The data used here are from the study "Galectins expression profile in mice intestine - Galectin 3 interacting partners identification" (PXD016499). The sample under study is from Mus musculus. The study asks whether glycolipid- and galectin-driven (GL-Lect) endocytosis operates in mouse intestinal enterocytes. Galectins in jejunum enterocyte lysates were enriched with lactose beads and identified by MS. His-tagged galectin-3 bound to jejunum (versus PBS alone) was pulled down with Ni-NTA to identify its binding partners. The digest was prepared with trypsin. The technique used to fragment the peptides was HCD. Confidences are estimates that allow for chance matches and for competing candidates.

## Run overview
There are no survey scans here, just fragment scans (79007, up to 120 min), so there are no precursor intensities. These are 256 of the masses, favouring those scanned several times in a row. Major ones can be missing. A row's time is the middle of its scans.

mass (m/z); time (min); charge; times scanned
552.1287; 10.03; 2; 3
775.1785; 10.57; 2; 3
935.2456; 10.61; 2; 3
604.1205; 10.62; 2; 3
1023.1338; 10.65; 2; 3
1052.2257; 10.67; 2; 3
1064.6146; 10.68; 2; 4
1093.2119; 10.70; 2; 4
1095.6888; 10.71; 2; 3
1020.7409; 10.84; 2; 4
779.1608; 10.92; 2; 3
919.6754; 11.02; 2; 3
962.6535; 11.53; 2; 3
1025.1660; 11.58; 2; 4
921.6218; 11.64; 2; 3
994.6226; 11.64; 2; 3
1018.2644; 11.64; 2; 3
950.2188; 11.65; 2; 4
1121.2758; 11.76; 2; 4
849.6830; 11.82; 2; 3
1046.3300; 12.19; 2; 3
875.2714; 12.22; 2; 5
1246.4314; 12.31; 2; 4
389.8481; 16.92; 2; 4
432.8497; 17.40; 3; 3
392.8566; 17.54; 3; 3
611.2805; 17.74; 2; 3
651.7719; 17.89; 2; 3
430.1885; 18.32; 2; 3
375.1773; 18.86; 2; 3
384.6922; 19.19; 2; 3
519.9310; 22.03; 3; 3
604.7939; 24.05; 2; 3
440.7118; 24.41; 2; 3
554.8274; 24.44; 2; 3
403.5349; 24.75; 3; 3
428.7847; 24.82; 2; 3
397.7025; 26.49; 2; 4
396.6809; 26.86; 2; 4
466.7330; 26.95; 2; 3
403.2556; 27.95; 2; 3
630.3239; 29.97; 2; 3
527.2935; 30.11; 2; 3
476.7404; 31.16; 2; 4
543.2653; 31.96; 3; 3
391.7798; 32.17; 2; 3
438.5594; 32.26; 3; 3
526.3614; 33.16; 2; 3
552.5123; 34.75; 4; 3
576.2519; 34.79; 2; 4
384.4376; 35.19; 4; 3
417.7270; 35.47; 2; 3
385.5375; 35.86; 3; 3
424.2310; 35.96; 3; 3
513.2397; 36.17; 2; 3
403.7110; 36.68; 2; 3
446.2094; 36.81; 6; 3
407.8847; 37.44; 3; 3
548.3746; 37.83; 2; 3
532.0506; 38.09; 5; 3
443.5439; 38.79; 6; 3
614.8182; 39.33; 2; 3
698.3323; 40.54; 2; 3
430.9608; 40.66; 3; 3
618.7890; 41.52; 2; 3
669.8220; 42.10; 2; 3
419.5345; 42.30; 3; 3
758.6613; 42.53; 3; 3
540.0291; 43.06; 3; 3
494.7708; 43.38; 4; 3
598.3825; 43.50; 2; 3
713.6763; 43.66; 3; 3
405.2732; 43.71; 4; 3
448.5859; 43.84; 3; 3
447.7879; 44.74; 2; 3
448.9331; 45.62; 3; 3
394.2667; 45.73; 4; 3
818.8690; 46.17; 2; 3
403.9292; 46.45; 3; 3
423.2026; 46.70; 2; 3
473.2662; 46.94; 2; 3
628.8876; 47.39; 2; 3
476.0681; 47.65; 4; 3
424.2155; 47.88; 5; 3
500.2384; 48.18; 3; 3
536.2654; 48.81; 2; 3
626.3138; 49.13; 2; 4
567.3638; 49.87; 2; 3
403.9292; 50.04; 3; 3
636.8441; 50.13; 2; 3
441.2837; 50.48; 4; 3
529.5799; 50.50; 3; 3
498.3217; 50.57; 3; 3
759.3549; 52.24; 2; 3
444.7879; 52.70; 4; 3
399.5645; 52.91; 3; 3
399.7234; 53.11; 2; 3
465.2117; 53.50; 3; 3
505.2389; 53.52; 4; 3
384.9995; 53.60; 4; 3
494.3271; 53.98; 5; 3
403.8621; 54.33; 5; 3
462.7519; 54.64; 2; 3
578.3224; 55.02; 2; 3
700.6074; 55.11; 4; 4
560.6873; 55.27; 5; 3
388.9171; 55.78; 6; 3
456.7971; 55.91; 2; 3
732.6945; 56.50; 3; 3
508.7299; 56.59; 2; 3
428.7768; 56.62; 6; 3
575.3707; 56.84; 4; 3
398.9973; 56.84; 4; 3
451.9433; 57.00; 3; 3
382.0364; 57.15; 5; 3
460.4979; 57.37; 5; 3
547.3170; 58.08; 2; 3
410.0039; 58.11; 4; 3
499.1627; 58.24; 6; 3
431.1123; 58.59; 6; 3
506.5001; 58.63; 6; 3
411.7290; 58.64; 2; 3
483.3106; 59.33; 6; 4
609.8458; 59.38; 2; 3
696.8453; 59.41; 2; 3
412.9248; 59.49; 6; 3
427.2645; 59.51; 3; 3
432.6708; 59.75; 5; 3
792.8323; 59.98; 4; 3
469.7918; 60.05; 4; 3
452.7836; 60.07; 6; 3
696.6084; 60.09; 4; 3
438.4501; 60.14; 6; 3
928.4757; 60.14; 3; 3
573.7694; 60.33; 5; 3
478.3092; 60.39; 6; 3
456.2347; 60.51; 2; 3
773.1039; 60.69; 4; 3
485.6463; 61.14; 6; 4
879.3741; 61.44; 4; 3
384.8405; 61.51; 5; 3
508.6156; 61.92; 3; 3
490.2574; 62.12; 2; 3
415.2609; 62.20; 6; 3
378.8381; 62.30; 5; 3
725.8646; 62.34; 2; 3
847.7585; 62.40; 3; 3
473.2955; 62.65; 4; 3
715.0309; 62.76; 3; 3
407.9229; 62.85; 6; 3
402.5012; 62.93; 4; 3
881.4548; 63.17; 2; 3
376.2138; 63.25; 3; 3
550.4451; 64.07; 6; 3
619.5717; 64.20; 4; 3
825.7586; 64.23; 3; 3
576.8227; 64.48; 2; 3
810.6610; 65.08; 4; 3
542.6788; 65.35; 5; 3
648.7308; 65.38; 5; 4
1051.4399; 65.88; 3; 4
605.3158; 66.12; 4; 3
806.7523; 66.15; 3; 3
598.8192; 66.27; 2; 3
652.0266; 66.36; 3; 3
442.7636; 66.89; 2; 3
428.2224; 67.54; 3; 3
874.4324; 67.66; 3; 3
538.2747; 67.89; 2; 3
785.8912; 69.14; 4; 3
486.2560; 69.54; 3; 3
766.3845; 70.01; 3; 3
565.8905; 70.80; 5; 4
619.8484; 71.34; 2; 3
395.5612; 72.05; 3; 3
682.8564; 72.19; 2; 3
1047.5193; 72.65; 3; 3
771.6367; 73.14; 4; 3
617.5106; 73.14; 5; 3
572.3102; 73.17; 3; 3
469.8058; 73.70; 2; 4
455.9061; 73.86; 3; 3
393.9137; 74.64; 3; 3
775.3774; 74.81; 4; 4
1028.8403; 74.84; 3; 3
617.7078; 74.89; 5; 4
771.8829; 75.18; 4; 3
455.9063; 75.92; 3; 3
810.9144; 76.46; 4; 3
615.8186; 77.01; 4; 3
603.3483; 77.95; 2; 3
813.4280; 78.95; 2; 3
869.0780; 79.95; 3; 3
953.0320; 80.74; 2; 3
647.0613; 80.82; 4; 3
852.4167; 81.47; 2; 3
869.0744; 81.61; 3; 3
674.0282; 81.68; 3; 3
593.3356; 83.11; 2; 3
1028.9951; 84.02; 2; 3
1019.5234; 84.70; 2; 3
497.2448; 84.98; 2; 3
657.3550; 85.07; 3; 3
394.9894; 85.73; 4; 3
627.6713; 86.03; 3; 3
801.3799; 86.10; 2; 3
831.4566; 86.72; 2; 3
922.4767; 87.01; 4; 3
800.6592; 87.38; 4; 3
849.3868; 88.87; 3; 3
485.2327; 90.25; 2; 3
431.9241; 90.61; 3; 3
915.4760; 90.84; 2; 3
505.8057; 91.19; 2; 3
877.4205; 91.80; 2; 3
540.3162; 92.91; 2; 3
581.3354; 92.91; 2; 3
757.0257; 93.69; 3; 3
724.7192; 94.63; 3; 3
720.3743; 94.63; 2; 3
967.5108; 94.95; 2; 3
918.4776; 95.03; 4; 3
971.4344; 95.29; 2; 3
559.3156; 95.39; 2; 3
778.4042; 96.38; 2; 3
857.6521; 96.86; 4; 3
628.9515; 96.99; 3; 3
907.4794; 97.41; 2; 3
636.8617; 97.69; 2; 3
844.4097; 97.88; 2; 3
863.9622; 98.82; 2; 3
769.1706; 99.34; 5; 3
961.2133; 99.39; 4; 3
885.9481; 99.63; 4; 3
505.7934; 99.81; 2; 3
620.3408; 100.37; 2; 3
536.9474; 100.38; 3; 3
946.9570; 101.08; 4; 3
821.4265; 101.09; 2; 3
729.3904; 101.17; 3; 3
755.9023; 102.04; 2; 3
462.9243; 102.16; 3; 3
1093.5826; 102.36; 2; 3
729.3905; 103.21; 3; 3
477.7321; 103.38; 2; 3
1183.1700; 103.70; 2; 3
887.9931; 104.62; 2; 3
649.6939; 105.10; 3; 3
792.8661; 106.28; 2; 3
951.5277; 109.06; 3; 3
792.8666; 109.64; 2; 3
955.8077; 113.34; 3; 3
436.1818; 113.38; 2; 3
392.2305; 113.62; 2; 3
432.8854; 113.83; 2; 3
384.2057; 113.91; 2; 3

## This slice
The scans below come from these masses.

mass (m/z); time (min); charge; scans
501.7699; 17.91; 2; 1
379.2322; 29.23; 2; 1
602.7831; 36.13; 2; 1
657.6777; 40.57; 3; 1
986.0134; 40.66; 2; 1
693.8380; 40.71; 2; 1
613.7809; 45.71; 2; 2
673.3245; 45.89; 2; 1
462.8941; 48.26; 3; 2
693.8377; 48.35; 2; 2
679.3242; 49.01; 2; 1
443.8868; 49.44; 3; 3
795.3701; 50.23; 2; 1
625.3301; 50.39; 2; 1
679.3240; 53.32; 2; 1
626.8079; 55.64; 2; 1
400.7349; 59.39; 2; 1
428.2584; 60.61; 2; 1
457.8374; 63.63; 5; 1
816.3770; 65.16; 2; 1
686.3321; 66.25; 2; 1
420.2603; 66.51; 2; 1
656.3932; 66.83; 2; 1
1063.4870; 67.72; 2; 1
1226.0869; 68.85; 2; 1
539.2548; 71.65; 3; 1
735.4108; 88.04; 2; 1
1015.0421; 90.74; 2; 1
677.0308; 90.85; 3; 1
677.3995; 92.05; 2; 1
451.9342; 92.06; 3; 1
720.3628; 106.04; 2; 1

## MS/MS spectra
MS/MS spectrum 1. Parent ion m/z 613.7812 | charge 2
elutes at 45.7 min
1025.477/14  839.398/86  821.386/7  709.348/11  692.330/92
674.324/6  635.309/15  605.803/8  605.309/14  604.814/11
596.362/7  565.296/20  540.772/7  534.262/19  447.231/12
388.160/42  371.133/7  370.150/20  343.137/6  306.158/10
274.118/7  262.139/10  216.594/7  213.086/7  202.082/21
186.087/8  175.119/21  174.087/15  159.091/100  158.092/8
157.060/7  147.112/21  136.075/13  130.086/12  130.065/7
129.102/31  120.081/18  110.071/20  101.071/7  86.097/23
Assignments:
mz,ion
175.12,y1
447.23,y4
534.26,y5
635.31,y6
692.33,y7
839.40,y8
1025.48,y9
202.08,b2
388.16,b3
158.09,y1-NH3
674.32,y7-H2O
821.39,y8-H2O
370.15,b3-H2O
371.13,b3-NH3
174.09,a2
274.12,internal SW
101.07,immonium Q
120.08,immonium F
159.09,immonium W
Plausible peptides: {"NSWFGTSGSQR": "99%"}

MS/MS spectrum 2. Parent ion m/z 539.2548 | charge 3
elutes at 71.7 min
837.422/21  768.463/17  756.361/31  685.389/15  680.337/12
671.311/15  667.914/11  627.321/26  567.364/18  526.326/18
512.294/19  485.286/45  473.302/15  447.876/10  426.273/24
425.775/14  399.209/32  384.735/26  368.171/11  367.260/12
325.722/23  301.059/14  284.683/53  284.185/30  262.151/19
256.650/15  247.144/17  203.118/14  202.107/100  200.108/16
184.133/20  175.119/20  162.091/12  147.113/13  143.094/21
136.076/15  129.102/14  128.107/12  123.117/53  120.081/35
Assignments:
mz,ion
175.12,y1
262.15,y2
399.21,y3
200.11,y3++
512.29,y4
256.65,y4++
627.32,y5
756.36,y6
671.31,y11++
447.88,y11+++
837.42,y7-H2O
247.14,a2
120.08,immonium F
Plausible peptides: {"(+26)-TFHFDSVEDIHSR": "75%"}

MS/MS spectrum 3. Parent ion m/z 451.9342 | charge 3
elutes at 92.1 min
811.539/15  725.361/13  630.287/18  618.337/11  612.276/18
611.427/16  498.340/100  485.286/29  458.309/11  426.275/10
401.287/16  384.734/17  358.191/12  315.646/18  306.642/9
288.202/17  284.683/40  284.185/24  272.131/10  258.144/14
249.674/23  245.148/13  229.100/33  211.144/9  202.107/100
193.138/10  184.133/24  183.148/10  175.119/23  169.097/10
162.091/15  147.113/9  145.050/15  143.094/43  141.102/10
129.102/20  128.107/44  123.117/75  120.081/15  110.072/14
Assignments:
mz,ion
175.12,y1
288.20,y2
401.29,y3
498.34,y4
249.67,y4++
611.43,y5
811.54,y7
272.13,b4++
630.29,b5
315.65,b5++
612.28,b5-H2O
306.64,b5-H2O++
725.36,b6-H2O
128.11,a1
110.07,immonium H
Plausible peptides: {"(ac)-IYSHSLLPIIR": "85%"}

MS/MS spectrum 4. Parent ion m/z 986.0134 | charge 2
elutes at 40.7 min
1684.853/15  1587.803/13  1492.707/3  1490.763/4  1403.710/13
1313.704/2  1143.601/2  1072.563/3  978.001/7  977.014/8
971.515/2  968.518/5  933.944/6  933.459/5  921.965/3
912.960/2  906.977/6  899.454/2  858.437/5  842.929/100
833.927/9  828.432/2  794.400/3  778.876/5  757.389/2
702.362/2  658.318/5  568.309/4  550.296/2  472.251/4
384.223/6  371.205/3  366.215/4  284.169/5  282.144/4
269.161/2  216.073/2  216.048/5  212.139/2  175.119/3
Assignments:
mz,ion
284.17,y2
371.21,y3
472.25,y4
658.32,y6
757.39,y7
858.44,y8
971.52,y9
1072.56,y10
1143.60,y11
1403.71,y13
702.36,y13++
1490.76,y14
1587.80,y15
794.40,y15++
1684.85,y16
842.93,y16++
906.98,y17++
384.22,b4
568.31,b6
828.43,b8
899.45,b9
1313.70,b13
912.96,b18++
833.93,y16-H2O++
269.16,b3-H2O
366.22,b4-H2O
550.30,b6-H2O
977.01,parent-H2O++
282.14,internal PPS
Plausible peptides: {"GTKPPSPYATITVGETSHK": "99%"}

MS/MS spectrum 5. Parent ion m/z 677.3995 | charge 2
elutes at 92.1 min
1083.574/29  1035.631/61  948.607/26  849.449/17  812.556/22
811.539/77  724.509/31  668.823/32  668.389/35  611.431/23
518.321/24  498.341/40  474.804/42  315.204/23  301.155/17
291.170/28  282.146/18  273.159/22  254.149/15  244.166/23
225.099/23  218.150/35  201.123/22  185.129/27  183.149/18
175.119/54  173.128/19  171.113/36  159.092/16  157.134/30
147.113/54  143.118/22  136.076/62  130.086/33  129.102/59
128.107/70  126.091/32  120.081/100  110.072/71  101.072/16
The same neutral mass as scan 3, in a different charge state and at about the same time. Recurring here: scan 3's y1, y4, y5 and y7.
Assignments:
mz,ion
175.12,y1
498.34,y4
611.43,y5
724.51,y6
811.54,y7
948.61,y8
474.80,y8++
1035.63,y9
518.32,y9++
301.16,b2-H2O
128.11,a1
291.17,a2
668.39,parent-H2O++
173.13,internal SL-CO
201.12,internal SL
225.10,internal SH
110.07,immonium H
136.08,immonium Y
Plausible peptides: {"(ac)-IYSHSLLPIIR": "70%"}

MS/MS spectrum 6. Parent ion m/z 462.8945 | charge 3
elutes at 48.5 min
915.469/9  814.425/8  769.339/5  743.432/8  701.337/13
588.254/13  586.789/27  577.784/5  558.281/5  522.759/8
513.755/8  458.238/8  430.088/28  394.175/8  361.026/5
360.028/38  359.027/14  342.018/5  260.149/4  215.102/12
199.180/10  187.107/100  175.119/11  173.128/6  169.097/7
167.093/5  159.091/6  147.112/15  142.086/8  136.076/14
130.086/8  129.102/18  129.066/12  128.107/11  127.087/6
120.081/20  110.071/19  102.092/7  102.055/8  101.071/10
Assignments:
mz,ion
147.11,y1
394.18,y3
588.25,y4
701.34,y5
814.43,y6
915.47,y7
458.24,y7++
522.76,y8++
558.28,y9++
586.79,y10++
215.10,b2
129.10,y1-H2O
130.09,y1-NH3
513.76,y8-H2O++
577.78,y10-H2O++
187.11,a2
101.07,internal GA-CO
129.07,internal GA
102.06,immonium E
110.07,immonium H
Plausible peptides: {"DVGAETLLH(cam)SC(cam)K": "90%"}

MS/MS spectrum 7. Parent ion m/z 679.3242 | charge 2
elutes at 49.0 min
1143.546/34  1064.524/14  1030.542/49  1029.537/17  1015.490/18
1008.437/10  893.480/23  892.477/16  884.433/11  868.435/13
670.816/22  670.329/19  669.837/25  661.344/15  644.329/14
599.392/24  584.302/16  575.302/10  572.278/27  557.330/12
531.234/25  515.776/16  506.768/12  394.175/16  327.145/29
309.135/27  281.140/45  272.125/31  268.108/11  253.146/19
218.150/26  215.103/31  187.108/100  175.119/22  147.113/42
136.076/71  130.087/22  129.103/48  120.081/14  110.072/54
Relative to scan 6, the neutral mass is about 29.03 Da lighter. Recurring here: that scan's b2, y1 and y3. Shifted by that mass, divided by the ion's charge: scan 6's y10++ to 572.28.
Assignments:
mz,ion
147.11,y1
394.18,y3
531.23,y4
1015.49,y8
1143.55,y10
572.28,y10++
215.10,b2
272.13,b3
129.10,y1-H2O
130.09,y1-NH3
868.44,y7-H2O
187.11,a2
670.82,parent-NH3++
110.07,immonium H
Plausible peptides: {"DVGAET(fo)LLHSC(cam)K": "85%"}

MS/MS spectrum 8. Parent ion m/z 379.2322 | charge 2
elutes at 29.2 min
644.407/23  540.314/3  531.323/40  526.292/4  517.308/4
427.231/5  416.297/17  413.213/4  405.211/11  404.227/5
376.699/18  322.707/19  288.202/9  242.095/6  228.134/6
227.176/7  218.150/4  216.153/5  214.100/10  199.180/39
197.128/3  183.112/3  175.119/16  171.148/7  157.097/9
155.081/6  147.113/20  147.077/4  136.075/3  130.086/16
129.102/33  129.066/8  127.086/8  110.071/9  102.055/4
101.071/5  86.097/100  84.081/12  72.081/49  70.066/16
Assignments:
mz,ion
147.11,y1
218.15,y2
540.31,b5
129.10,y1-H2O
130.09,y1-NH3
101.07,a1
84.08,immonium K-NH3
86.10,immonium L/I
Plausible peptides: {"QILGQAK": "45%", "QVAQLAK": "15%"}

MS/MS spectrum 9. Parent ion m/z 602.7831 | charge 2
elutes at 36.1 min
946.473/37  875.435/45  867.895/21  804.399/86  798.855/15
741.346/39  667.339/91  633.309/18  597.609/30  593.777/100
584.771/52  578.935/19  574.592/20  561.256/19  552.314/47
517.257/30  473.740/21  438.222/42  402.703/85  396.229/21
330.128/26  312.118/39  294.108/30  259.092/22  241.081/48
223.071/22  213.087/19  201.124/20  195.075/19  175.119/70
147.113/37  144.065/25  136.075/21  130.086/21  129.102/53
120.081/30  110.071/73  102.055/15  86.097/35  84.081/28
Assignments:
mz,ion
175.12,y1
552.31,y4
667.34,y5
804.40,y6
402.70,y6++
875.44,y7
438.22,y7++
946.47,y8
473.74,y8++
517.26,y9++
259.09,b2
330.13,b3
241.08,b2-H2O
312.12,b3-H2O
144.07,a1
593.78,parent-H2O++
86.10,immonium L/I
102.06,immonium E
110.07,immonium H
136.08,immonium Y
Plausible peptides: {"(ac)-ESAAHDYTLR": "90%"}

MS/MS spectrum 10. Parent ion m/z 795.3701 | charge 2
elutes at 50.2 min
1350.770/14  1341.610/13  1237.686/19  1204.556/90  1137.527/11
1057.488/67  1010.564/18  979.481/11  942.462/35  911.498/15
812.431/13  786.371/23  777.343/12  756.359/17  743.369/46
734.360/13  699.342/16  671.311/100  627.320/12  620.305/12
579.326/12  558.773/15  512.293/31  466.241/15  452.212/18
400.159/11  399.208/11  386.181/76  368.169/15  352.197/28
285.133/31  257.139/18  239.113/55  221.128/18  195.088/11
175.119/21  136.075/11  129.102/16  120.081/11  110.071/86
Assignments:
mz,ion
175.12,y1
399.21,y3
512.29,y4
627.32,y5
756.36,y6
942.46,y8
1057.49,y9
1204.56,y10
1341.61,y11
671.31,y11++
386.18,b3
368.17,b3-H2O
221.13,a2
786.37,parent-H2O++
257.14,internal FH-CO
285.13,internal FH
400.16,internal HFD
110.07,immonium H
120.08,immonium F
Plausible peptides: {"TFHFDSVEDIHSR": "99%"}

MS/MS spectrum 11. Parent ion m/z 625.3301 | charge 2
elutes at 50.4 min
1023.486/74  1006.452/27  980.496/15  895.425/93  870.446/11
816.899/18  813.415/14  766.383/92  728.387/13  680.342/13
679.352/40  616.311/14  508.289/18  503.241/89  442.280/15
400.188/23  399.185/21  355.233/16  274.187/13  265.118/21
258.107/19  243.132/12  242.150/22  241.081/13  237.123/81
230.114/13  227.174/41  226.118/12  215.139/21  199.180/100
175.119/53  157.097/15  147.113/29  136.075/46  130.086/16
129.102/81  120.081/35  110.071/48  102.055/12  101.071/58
Assignments:
mz,ion
175.12,y1
274.19,y2
508.29,y4
679.35,y6
766.38,y7
895.43,y8
1023.49,y9
227.17,b2
355.23,b3
1006.45,y9-NH3
503.24,y9-H2O++
199.18,a2
230.11,internal QE-CO
242.15,internal LQ
258.11,internal QE
101.07,immonium Q
102.06,immonium E
120.08,immonium F
Plausible peptides: {"LLQESGNSFVR": "99%"}

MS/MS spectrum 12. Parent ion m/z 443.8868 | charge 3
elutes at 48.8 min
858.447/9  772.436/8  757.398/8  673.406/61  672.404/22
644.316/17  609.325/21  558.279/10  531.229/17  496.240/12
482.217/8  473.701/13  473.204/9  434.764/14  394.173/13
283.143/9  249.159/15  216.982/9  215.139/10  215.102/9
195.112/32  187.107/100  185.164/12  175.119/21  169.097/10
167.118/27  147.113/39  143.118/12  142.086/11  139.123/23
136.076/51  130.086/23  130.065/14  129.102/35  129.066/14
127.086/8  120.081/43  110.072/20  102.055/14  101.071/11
Relative to scan 6, this peptide measures about 57.02 Da lighter. Recurring here: scan 6's b2, y1 and y3. Shifted by that mass, divided by the ion's charge: that scan's y4 to 531.23, y5 to 644.32, y6 to 757.40, y7 to 858.45, y10++ to 558.28.
Assignments:
mz,ion
147.11,y1
394.17,y3
531.23,y4
644.32,y5
757.40,y6
858.45,y7
558.28,y10++
215.10,b2
129.10,y1-H2O
130.09,y1-NH3
187.11,a2
102.06,immonium E
110.07,immonium H
Plausible peptides: {"DVGAETLLHSC(cam)K": "99%"}

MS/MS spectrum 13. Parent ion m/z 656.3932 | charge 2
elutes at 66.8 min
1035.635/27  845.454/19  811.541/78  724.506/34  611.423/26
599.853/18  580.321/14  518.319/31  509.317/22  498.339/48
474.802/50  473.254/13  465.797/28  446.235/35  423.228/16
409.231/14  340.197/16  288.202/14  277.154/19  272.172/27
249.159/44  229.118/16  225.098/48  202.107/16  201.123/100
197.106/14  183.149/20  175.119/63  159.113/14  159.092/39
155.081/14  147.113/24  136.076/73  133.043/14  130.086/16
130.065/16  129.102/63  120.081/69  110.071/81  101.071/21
Relative to scan 3, the neutral mass is about 42.01 Da lighter. Recurring here: that scan's y1, y2, y4, y5 and y7.
Assignments:
mz,ion
175.12,y1
288.20,y2
498.34,y4
611.42,y5
724.51,y6
811.54,y7
474.80,y8++
1035.64,y9
518.32,y9++
599.85,y10++
277.15,b2
465.80,y8-H2O++
509.32,y9-H2O++
249.16,a2
201.12,internal SL
225.10,internal SH
110.07,immonium H
136.08,immonium Y
Plausible peptides: {"IYSHSLLPIIR": "99%"}

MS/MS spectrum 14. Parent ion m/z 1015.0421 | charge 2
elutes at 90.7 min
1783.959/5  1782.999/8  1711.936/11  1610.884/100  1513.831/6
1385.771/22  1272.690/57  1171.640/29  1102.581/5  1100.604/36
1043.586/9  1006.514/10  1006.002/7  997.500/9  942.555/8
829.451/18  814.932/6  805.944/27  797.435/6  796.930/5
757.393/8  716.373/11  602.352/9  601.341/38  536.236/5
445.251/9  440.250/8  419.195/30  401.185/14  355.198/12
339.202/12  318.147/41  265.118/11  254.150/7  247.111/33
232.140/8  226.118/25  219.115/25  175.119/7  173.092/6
Assignments:
mz,ion
175.12,y1
232.14,y2
445.25,y4
601.34,y6
716.37,y7
829.45,y8
1043.59,y10
1100.60,y11
1171.64,y12
1272.69,y13
1385.77,y14
1513.83,y15
1610.88,y16
805.94,y16++
1711.94,y17
247.11,b2
318.15,b3
419.20,b4
757.39,b7
797.44,y16-NH3++
254.15,b3-CH4SO
355.20,b4-CH4SO
401.19,b4-H2O
219.12,a2
173.09,internal AT
226.12,internal PQ
339.20,internal PQI
440.25,internal TPQI
Plausible peptides: {"M(ox)VATPQITAGTILDGVNVGR": "99%"}

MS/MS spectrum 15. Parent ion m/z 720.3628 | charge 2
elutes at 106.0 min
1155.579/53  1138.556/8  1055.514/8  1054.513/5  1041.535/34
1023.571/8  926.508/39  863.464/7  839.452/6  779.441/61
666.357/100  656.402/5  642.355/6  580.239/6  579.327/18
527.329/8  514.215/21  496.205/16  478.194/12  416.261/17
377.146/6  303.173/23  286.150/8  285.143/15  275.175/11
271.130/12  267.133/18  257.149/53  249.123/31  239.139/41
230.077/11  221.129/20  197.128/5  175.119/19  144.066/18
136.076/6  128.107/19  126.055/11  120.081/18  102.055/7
Assignments:
mz,ion
175.12,y1
416.26,y3
579.33,y4
666.36,y5
779.44,y6
926.51,y7
1041.54,y8
1155.58,y9
285.14,b2
514.22,b4
286.15,y2-NH3
1138.56,y9-NH3
267.13,b2-H2O
496.21,b4-H2O
144.07,a1
257.15,a2
230.08,internal ND
377.15,internal NDF
102.06,immonium E
120.08,immonium F
136.08,immonium Y
Plausible peptides: {"(ac)-ELNDFISYLQR": "75%"}

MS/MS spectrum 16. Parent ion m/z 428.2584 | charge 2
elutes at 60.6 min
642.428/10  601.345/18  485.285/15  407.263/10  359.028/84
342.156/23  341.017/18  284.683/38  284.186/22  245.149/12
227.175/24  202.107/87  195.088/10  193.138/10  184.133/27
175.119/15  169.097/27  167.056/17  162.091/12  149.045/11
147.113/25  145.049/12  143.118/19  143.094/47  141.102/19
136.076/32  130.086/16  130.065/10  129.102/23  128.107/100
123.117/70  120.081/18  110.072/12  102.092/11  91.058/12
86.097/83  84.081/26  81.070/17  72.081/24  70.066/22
Assignments:
mz,ion
147.11,y1
407.26,y3
601.35,y5
129.10,y1-H2O
130.09,y1-NH3
128.11,a1
227.18,a2
342.16,internal GHF
72.08,immonium V
84.08,immonium K-NH3
86.10,immonium L/I
110.07,immonium H
120.08,immonium F
Plausible peptides: {"(ac)-LVGHFIK": "35%"}

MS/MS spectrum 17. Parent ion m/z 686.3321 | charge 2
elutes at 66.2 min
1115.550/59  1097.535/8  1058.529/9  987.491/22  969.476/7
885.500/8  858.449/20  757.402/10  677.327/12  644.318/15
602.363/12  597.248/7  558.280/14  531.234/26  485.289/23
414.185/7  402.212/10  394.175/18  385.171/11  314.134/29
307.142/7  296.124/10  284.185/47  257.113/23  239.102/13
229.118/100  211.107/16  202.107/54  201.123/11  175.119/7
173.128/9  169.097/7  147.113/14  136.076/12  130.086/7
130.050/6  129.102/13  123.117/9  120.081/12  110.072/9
Compared with scan 12, the neutral mass is about 42.01 Da heavier. Shared peaks include scan 12's y1, y3, y4, y5, y6, y7 and y10++. Moved by the same mass: that scan's b2 to 257.11.
Assignments:
mz,ion
147.11,y1
307.14,y2
394.18,y3
531.23,y4
644.32,y5
757.40,y6
858.45,y7
987.49,y8
1058.53,y9
1115.55,y10
558.28,y10++
257.11,b2
314.13,b3
385.17,b4
129.10,y1-H2O
130.09,y1-NH3
969.48,y8-H2O
1097.54,y10-H2O
239.10,b2-H2O
296.12,b3-H2O
597.25,b6-H2O
130.05,a1
229.12,a2
677.33,parent-H2O++
110.07,immonium H
Plausible peptides: {"(ac)-DVGAETLLHSC(cam)K": "70%"}

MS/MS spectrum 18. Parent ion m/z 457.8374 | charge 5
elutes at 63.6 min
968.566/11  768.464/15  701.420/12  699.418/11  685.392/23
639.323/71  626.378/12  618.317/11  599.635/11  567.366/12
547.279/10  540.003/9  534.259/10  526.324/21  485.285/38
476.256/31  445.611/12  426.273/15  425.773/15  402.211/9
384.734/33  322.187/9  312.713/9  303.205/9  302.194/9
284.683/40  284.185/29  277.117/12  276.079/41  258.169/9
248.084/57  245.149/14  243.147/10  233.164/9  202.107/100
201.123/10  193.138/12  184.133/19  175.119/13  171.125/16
Assignments:
mz,ion
175.12,y1
547.28,y5
618.32,y6
639.32,y13++
534.26,y15+++
599.64,y17+++
685.39,b6
201.12,a2
Plausible peptides: {"VEFLPVHWHSALGGHATGVDR": "90%"}

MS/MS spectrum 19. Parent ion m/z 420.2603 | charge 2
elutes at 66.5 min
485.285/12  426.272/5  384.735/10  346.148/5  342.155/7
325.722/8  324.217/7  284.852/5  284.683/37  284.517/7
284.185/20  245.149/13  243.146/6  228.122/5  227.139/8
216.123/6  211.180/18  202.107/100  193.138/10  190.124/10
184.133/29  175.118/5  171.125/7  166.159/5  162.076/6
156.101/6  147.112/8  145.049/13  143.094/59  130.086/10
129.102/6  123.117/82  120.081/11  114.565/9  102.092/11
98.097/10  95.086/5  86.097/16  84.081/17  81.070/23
Assignments: none
Plausible peptides: unidentified

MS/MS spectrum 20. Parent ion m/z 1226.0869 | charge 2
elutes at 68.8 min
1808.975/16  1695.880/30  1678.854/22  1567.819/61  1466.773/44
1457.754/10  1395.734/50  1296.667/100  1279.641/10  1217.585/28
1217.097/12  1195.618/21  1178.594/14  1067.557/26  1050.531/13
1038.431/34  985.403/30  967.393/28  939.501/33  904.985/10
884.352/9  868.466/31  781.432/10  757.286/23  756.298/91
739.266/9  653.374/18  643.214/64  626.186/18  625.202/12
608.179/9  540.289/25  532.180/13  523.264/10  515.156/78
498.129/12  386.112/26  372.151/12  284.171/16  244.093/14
Assignments:
mz,ion
284.17,y2
540.29,y4
653.37,y5
781.43,y6
868.47,y7
939.50,y8
1067.56,y9
1195.62,y10
1296.67,y11
1395.73,y12
1466.77,y13
1567.82,y14
1695.88,y15
1808.98,y16
904.99,y16++
386.11,b3
515.16,b4
643.21,b5
756.30,b6
884.35,b7
985.40,b8
523.26,y4-NH3
1050.53,y9-NH3
1178.59,y10-NH3
1279.64,y11-NH3
1678.85,y15-NH3
498.13,b4-NH3
625.20,b5-H2O
626.19,b5-NH3
739.27,b6-NH3
967.39,b8-H2O
1038.43,b9-H2O
1217.59,parent-NH3++
Plausible peptides: {"C(cam)QN(-nh3)EQLQTAVTQQASQIQQHK": "55%", "C(cam)Q(-nh3)NEQLQTAVTQQASQIQQHK": "15%"}

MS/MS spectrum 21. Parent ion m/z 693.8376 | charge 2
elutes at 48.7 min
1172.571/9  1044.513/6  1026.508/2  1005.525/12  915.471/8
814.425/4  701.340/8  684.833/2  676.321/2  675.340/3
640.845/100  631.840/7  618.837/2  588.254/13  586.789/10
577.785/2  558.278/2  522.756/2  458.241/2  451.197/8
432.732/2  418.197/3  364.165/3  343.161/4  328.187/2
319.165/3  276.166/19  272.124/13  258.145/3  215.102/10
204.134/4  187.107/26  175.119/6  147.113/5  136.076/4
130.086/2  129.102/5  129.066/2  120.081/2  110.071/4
The same neutral mass and time as scan 6, whose y4, y5, y6, y7, y7++, y8++, y9++ and y10++ recur. So it is probably the same peptide, though this scan can't settle it alone.
Assignments: none
Plausible peptides: not identified

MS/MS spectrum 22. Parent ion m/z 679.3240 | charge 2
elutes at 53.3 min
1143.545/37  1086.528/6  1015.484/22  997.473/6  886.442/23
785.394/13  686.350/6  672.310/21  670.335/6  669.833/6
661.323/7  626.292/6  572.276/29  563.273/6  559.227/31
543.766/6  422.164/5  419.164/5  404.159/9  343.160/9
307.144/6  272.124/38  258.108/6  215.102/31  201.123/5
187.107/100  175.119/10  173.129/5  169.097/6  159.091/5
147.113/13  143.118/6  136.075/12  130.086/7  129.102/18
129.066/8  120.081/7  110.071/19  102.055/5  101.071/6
Same precursor as scan 7, but 4 min later. A modification may sit on another residue here, which would move the fragments between the two sites. The peaks in common include that scan's b2, b3, y1, y8, y10 and y10++.
Assignments:
mz,ion
147.11,y1
307.14,y2
422.16,y3
559.23,y4
672.31,y5
785.39,y6
886.44,y7
1015.48,y8
1086.53,y9
543.77,y9++
1143.55,y10
572.28,y10++
215.10,b2
272.12,b3
343.16,b4
129.10,y1-H2O
130.09,y1-NH3
404.16,y3-H2O
997.47,y8-H2O
563.27,y10-H2O++
187.11,a2
101.07,internal GA-CO
129.07,internal GA
258.11,internal GAE
102.06,immonium E
110.07,immonium H
Plausible peptides: {"DVGAETLLHS(fo)C(cam)K": "90%"}

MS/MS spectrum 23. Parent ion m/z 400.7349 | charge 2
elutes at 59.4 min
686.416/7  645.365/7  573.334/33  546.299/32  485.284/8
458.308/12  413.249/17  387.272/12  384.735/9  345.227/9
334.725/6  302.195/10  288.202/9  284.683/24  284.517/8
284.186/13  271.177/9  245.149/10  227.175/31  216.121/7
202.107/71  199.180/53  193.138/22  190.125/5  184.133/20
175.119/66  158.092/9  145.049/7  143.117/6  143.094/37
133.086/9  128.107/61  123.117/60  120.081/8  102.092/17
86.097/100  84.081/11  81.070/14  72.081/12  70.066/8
Assignments:
mz,ion
175.12,y1
288.20,y2
546.30,y5
645.37,y6
158.09,y1-NH3
271.18,y2-NH3
128.11,a1
227.18,a2
72.08,immonium V
86.10,immonium L/I
Plausible peptides: {"(ac)-IVSGNLR": "90%"}

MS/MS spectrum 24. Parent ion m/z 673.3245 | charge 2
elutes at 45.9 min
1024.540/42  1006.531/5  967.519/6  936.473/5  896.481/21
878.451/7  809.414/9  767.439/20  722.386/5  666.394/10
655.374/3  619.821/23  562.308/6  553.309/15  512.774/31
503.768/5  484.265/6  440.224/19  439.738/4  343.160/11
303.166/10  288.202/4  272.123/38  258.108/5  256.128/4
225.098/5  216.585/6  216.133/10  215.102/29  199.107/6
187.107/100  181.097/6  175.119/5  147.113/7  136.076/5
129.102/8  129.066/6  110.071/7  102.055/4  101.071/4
Assignments: none
Plausible peptides: unidentified

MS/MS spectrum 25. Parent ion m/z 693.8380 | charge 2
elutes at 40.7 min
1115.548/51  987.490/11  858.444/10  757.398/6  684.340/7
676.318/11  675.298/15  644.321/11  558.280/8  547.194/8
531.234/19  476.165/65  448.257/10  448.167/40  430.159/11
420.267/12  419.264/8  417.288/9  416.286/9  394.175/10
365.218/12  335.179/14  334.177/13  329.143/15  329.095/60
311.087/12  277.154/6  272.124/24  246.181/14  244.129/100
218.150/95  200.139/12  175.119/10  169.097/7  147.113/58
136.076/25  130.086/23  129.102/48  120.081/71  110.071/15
Relative to scan 12, the neutral mass is about 57.02 Da heavier. Recurring here: that scan's y1, y3, y4, y5, y6, y7 and y10++. Moved by the same mass: that scan's b2 to 272.12.
Assignments:
mz,ion
147.11,y1
394.18,y3
531.23,y4
644.32,y5
757.40,y6
858.44,y7
987.49,y8
1115.55,y10
558.28,y10++
272.12,b2
329.14,b3
129.10,y1-H2O
130.09,y1-NH3
244.13,a2
110.07,immonium H
Plausible peptides: {"D(cam)VGAETLLHSC(cam)K": "50%", "(cam)-DVGAETLLHSC(cam)K": "15%"}

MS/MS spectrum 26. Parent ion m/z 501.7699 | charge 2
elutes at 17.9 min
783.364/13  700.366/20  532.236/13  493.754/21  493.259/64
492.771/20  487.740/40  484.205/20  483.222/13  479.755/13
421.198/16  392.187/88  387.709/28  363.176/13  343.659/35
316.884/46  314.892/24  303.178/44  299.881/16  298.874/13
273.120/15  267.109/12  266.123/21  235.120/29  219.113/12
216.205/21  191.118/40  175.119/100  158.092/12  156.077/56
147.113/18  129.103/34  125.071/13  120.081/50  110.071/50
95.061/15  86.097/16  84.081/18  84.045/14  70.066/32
Assignments: none
Plausible peptides: unknown

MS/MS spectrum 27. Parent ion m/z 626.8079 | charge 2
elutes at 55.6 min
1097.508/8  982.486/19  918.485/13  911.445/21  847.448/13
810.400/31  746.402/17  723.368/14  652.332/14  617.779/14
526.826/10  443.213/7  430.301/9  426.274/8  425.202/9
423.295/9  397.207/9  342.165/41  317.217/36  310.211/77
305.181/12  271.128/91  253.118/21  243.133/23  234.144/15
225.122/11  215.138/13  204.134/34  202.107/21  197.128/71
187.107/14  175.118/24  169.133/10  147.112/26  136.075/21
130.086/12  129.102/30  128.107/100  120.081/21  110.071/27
Assignments:
mz,ion
147.11,y1
234.14,y2
305.18,y3
652.33,y6
723.37,y7
810.40,y8
911.45,y9
982.49,y10
1097.51,y11
271.13,b2
342.17,b3
443.21,b4
129.10,y1-H2O
130.09,y1-NH3
746.40,y8-CH4SO
847.45,y9-CH4SO
918.49,y10-CH4SO
253.12,b2-H2O
425.20,b4-H2O
128.11,a1
243.13,a2
Plausible peptides: {"(ac)-IDATSASM(ox)LASK": "85%"}

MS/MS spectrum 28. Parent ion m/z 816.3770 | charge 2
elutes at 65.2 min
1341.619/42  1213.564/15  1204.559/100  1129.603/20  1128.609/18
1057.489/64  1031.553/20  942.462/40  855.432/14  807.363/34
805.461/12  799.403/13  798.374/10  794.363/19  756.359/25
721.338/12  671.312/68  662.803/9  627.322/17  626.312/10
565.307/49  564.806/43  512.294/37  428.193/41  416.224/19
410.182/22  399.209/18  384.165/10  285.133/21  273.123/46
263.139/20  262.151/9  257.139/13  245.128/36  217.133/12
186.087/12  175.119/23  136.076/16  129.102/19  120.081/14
Compared with scan 10, this peptide measures about 42.01 Da heavier. The peaks in common include scan 10's y4, y5, y6, y8, y9, y10, y11 and y11++. Moved by the same mass: that scan's b3 to 428.19.
Assignments:
mz,ion
175.12,y1
262.15,y2
399.21,y3
512.29,y4
627.32,y5
756.36,y6
855.43,y7
942.46,y8
1057.49,y9
1204.56,y10
1341.62,y11
671.31,y11++
428.19,b3
662.80,y11-NH3++
273.12,b2-H2O
410.18,b3-H2O
263.14,a2
807.36,parent-H2O++
257.14,internal FH-CO
285.13,internal FH
120.08,immonium F
Plausible peptides: {"(ac)-TFHFDSVEDIHSR": "85%"}

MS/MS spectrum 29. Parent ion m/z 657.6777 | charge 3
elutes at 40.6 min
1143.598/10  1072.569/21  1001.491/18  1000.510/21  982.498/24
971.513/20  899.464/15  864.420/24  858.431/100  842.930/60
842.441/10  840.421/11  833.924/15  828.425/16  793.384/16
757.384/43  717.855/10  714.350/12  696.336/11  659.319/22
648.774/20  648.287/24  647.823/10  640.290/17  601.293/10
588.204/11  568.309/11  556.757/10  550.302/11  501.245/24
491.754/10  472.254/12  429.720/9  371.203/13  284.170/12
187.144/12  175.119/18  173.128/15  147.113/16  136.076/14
The same neutral mass as scan 4, at another charge and at about the same time. Shared peaks include that scan's y3, y4, y7, y8, y9, y10, y11 and y16++.
Assignments:
mz,ion
147.11,y1
284.17,y2
371.20,y3
472.25,y4
601.29,y5
757.38,y7
858.43,y8
429.72,y8++
971.51,y9
1072.57,y10
1143.60,y11
842.93,y16++
568.31,b6
828.43,b8
899.46,b9
1000.51,b10
840.42,y8-H2O
833.92,y16-H2O++
550.30,b6-H2O
982.50,b10-H2O
491.75,b10-H2O++
136.08,immonium Y
Plausible peptides: {"GTKPPSPYATITVGETSHK": "99%"}

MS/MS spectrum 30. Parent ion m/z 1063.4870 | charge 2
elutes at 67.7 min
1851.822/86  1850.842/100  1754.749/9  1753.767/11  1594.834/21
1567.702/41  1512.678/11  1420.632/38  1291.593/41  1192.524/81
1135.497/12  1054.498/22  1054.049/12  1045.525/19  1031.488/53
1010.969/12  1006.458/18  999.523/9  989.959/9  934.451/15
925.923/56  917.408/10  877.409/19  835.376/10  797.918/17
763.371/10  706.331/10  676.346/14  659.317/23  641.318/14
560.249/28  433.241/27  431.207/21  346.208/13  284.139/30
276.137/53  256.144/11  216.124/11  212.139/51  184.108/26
Assignments:
mz,ion
346.21,y3
433.24,y4
676.35,y6
763.37,y7
877.41,y8
1006.46,y9
1135.50,y10
1192.52,y11
1291.59,y12
1420.63,y13
1567.70,y14
1753.77,y15
1850.84,y16
925.92,y16++
989.96,y17++
276.14,b2
706.33,b5
835.38,b6
934.45,b7
1851.82,b16
659.32,y6-NH3
212.14,b2-CH4SO
917.41,b7-NH3
1031.49,parent-CH4SO++
1054.50,parent-H2O++
256.14,internal PW-CO
284.14,internal PW
431.21,internal PWF
560.25,internal PWFE
Plausible peptides: {"M(ox)KPWFEVGEENSGWSAQK": "99%"}

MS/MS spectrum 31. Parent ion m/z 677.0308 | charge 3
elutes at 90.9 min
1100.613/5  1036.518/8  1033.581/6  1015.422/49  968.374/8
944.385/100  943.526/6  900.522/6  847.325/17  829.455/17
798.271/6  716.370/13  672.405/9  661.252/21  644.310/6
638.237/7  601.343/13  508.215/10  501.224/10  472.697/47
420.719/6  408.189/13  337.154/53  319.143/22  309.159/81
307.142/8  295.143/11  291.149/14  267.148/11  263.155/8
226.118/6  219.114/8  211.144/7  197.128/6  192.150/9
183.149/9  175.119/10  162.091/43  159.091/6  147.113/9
Same neutral mass as scan 14, at another charge and at about the same time. Recurring here: that scan's y1, y6, y7, y8 and y11.
Assignments:
mz,ion
175.12,y1
601.34,y6
716.37,y7
829.46,y8
1100.61,y11
644.31,b6
219.11,a2
Plausible peptides: {"M(ox)VATPQITAGTILDGVNVGR": "90%"}

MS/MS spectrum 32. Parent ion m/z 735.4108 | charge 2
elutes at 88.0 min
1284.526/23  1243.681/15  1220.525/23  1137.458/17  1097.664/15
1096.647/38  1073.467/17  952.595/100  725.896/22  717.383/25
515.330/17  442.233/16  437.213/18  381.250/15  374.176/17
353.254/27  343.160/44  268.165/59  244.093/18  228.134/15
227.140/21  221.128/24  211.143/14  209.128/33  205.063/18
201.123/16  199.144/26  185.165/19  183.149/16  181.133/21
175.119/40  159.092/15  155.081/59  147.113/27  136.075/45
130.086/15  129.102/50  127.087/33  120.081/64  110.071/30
Assignments:
mz,ion
175.12,y1
515.33,y5
952.60,y9
1096.65,y11
1243.68,y12
227.14,b2
374.18,b3
209.13,b2-H2O
199.14,a2
Plausible peptides: {"(ac)-ALM(ox)GSPQLVAAVVR": "35%"}

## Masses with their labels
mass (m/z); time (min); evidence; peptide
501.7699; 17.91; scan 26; unlabelled
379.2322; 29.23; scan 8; QILGQAK (only a guess)
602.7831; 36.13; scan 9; (ac)-ESAAHDYTLR
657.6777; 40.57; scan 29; GTKPPSPYATITVGETSHK
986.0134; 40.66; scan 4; GTKPPSPYATITVGETSHK
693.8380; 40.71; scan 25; D(cam)VGAETLLHSC(cam)K (uncertain)
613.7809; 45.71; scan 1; NSWFGTSGSQR
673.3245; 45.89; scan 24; unlabelled
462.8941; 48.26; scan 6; DVGAETLLH(cam)SC(cam)K
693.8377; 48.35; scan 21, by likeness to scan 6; DVGAETLLH(cam)SC(cam)K
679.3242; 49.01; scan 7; DVGAET(fo)LLHSC(cam)K
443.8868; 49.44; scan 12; DVGAETLLHSC(cam)K
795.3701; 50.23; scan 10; TFHFDSVEDIHSR
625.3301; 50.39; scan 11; LLQESGNSFVR
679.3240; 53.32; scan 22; DVGAETLLHS(fo)C(cam)K
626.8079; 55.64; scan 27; (ac)-IDATSASM(ox)LASK
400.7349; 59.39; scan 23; (ac)-IVSGNLR
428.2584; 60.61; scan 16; (ac)-LVGHFIK (only a guess)
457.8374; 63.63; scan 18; VEFLPVHWHSALGGHATGVDR
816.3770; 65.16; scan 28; (ac)-TFHFDSVEDIHSR
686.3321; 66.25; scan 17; (ac)-DVGAETLLHSC(cam)K (uncertain)
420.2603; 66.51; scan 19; unlabelled
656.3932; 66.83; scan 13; IYSHSLLPIIR
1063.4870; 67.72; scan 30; M(ox)KPWFEVGEENSGWSAQK
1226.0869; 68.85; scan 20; C(cam)QN(-nh3)EQLQTAVTQQASQIQQHK (uncertain)
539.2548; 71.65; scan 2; (+26)-TFHFDSVEDIHSR (uncertain)
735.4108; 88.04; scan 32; (ac)-ALM(ox)GSPQLVAAVVR (only a guess)
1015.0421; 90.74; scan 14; M(ox)VATPQITAGTILDGVNVGR
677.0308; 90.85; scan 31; M(ox)VATPQITAGTILDGVNVGR
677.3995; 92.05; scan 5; (ac)-IYSHSLLPIIR (uncertain)
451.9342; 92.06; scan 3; (ac)-IYSHSLLPIIR
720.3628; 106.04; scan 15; (ac)-ELNDFISYLQR (uncertain)